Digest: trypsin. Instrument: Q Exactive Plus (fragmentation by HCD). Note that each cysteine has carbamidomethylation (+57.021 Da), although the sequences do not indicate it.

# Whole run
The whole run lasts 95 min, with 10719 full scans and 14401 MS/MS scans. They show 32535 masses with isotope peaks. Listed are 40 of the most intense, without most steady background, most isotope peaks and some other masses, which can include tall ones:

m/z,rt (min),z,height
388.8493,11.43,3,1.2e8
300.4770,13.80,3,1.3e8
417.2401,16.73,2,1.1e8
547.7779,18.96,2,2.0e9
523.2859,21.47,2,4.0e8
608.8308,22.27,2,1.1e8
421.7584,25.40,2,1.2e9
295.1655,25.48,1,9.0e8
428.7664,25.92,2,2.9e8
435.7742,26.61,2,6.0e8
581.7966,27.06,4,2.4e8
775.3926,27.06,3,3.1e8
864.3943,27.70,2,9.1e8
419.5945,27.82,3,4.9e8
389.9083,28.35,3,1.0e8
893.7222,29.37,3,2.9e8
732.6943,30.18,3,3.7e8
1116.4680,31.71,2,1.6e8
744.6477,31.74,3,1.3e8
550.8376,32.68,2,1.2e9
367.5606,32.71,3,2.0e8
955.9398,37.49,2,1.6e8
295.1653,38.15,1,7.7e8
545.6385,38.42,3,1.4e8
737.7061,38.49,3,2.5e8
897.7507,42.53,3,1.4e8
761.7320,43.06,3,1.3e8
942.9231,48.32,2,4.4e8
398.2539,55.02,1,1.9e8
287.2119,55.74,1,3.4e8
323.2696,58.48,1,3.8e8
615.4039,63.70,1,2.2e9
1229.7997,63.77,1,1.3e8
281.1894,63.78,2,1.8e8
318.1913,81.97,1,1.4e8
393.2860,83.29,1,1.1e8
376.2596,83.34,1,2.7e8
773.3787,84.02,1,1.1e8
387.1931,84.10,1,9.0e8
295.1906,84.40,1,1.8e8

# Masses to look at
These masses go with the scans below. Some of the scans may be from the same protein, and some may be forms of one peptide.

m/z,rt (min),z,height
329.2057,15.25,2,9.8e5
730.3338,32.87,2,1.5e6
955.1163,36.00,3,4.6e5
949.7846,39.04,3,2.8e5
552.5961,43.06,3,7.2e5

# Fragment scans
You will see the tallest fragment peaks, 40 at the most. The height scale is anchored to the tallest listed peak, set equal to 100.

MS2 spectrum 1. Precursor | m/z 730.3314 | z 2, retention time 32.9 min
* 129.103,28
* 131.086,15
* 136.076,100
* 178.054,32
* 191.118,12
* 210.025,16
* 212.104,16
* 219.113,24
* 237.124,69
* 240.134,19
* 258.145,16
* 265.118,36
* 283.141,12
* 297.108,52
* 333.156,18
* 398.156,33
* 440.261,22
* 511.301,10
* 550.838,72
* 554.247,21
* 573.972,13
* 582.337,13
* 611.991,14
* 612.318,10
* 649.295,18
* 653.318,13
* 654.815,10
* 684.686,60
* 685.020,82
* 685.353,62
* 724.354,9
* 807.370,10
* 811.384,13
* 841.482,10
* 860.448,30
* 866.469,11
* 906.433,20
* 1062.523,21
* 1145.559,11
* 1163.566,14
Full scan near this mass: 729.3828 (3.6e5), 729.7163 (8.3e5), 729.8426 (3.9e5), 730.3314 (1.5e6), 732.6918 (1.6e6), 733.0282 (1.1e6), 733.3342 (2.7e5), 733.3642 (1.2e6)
Assignments:
| m/z | ion |
|---|---|
| 136.076 | Y immonium |
| 297.108 | y2 |
| 398.156 | y3 |
| 554.247 | y5 |
| 1062.523 | b11 |
| 906.433 | b9 |
| 240.134 | int(VSA-H2O) |
| 649.295 | b6 |
| 258.145 | int(VSA) |
| 1163.566 | b12 |
| 811.384 | y8 |
| 653.318 | y6 |
| 1145.559 | b12-H2O |
| 807.370 | b8 |
| 724.354 | y7 |
First choice: YSQGNVSAVGVTYD - 0.80 or none of these - 0.20

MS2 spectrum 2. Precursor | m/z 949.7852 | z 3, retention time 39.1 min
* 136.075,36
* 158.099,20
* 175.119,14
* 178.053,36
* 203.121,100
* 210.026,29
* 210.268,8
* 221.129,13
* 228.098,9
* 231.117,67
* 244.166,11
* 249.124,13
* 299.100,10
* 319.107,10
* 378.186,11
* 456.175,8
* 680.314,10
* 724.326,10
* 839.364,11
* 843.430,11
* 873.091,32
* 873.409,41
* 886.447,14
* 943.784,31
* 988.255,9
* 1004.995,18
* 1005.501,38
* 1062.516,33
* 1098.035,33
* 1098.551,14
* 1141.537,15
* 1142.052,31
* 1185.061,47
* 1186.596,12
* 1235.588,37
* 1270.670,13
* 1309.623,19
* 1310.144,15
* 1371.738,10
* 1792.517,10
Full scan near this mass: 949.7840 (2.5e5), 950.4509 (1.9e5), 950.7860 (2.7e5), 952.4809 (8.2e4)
Assignments:
| m/z | ion |
|---|---|
| 203.121 | a2 |
| 231.117 | b2 |
| 1185.061 | y23^2 |
| 1005.501 | y19^2 iso1 |
| 1235.588 | y24^2 |
| 136.075 | Y immonium |
| 1062.516 | y20^2 |
| 1098.035 | y21^2 |
| 943.784 | parent-H2O^3 |
| 1004.995 | y19^2 |
| 1141.537 | y22^2 |
| 886.447 | y8 |
| 175.119 | y1 |
| 1270.670 | y12 |
| 249.124 | int(FT) |
| 221.129 | int(FT-CO) |
| 378.186 | b3 |
| 839.364 | b8 |
| 1371.738 | y13 |
| 319.107 | int(CTG) |
| 724.326 | b7 |
First choice: MVFTSSADGGSYICTGTLLNNGNSPKR - 0.90

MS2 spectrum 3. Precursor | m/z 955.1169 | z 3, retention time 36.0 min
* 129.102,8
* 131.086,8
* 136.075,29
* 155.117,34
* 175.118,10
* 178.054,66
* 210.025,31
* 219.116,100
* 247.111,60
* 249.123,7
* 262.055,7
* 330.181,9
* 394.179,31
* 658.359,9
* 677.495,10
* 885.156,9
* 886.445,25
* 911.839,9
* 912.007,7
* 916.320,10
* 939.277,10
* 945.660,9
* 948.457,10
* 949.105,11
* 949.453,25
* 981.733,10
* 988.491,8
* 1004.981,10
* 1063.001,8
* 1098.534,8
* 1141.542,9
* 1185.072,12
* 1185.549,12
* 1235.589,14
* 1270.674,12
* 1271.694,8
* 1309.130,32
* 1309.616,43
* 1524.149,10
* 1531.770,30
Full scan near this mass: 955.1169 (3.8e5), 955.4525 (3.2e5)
Compared with scan 2, the neutral mass is about 16.00 Da heavier. The peaks in common include scan 2's y1, y8, y12, y19^2, y22^2, y23^2 and y24^2. Shifted by that mass: scan 2's b2 to 247.111, b3 to 394.179.
Assignments:
| m/z | ion |
|---|---|
| 219.116 | a2 |
| 247.111 | b2 |
| 1309.130 | y25^2 |
| 394.179 | b3 |
| 1531.770 | y14 |
| 136.075 | Y immonium |
| 949.453 | parent-NH3^3 |
| 886.445 | y8 |
| 1235.589 | y24^2 |
| 1185.072 | y23^2 |
| 1270.674 | y12 |
| 949.105 | parent-H2O^3 |
| 1004.981 | y19^2 |
| 175.118 | y1 |
| 330.181 | b3-CH4SO |
| 658.359 | y6 |
| 1141.542 | y22^2 |
| 249.123 | int(FT) |
First choice: M(+15.99)VFTSSADGGSYICTGTLLNNGNSPKR - 0.90

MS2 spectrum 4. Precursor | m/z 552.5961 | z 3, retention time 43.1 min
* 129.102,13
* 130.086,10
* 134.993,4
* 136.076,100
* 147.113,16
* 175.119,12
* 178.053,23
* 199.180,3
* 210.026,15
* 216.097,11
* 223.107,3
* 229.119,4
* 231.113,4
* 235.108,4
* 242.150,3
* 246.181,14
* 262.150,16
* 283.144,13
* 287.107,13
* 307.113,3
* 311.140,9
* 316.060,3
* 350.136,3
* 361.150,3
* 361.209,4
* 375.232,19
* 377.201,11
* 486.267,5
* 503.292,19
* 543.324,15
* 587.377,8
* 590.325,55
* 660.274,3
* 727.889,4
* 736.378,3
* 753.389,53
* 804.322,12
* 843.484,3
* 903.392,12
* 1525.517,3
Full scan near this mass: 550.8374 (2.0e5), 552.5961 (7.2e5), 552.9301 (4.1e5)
Assignments:
| m/z | ion |
|---|---|
| 136.076 | Y immonium |
| 590.325 | y5 |
| 753.389 | y6 |
| 375.232 | y3 |
| 503.292 | y4 |
| 262.150 | y2 |
| 283.144 | a2 |
| 903.392 | b8 |
| 175.119 | y1 |
| 804.322 | b7 |
| 216.097 | int(SQ) |
| 377.201 | y6^2 |
| 311.140 | b2 |
| 486.267 | y4-NH3 |
| 235.108 | int(FS) |
| 242.150 | int(QI) |
| 350.136 | int(FSD) |
| 660.274 | b5 |
First choice: YFSDFSGVYSQISR - 0.99

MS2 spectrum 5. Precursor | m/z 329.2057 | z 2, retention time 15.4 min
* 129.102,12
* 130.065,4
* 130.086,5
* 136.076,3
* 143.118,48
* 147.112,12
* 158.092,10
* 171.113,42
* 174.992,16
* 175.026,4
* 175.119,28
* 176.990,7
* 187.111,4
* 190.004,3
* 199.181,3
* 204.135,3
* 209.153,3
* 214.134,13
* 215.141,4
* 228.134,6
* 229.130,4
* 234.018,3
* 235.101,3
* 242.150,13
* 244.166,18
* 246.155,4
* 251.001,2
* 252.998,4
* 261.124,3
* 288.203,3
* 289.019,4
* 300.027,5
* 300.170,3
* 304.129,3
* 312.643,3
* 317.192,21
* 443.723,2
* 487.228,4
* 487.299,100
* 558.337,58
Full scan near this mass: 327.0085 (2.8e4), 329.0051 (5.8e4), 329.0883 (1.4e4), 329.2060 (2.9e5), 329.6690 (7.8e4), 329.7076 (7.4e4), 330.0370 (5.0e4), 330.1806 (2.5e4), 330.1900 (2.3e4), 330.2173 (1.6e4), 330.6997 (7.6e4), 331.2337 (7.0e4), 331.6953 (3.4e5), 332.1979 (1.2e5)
Assignments:
| m/z | ion |
|---|---|
| 487.299 | y5 |
| 558.337 | y6 |
| 143.118 | a2 |
| 171.113 | b2 |
| 175.119 | y1 |
| 317.192 | y3 |
| 242.150 | b3 |
| 158.092 | y1-NH3 |
| 229.130 | y2-NH3 |
| 246.155 | y2 |
| 300.170 | y3-NH3 |
First choice: VAAVAAR - 0.98

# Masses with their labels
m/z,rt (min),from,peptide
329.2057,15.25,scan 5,VAAVAAR
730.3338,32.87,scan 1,YSQGNVSAVGVTYD (uncertain)
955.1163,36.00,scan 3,M(+15.99)VFTSSADGGSYICTGTLLNNGNSPKR
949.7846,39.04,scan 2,MVFTSSADGGSYICTGTLLNNGNSPKR
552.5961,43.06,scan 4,YFSDFSGVYSQISR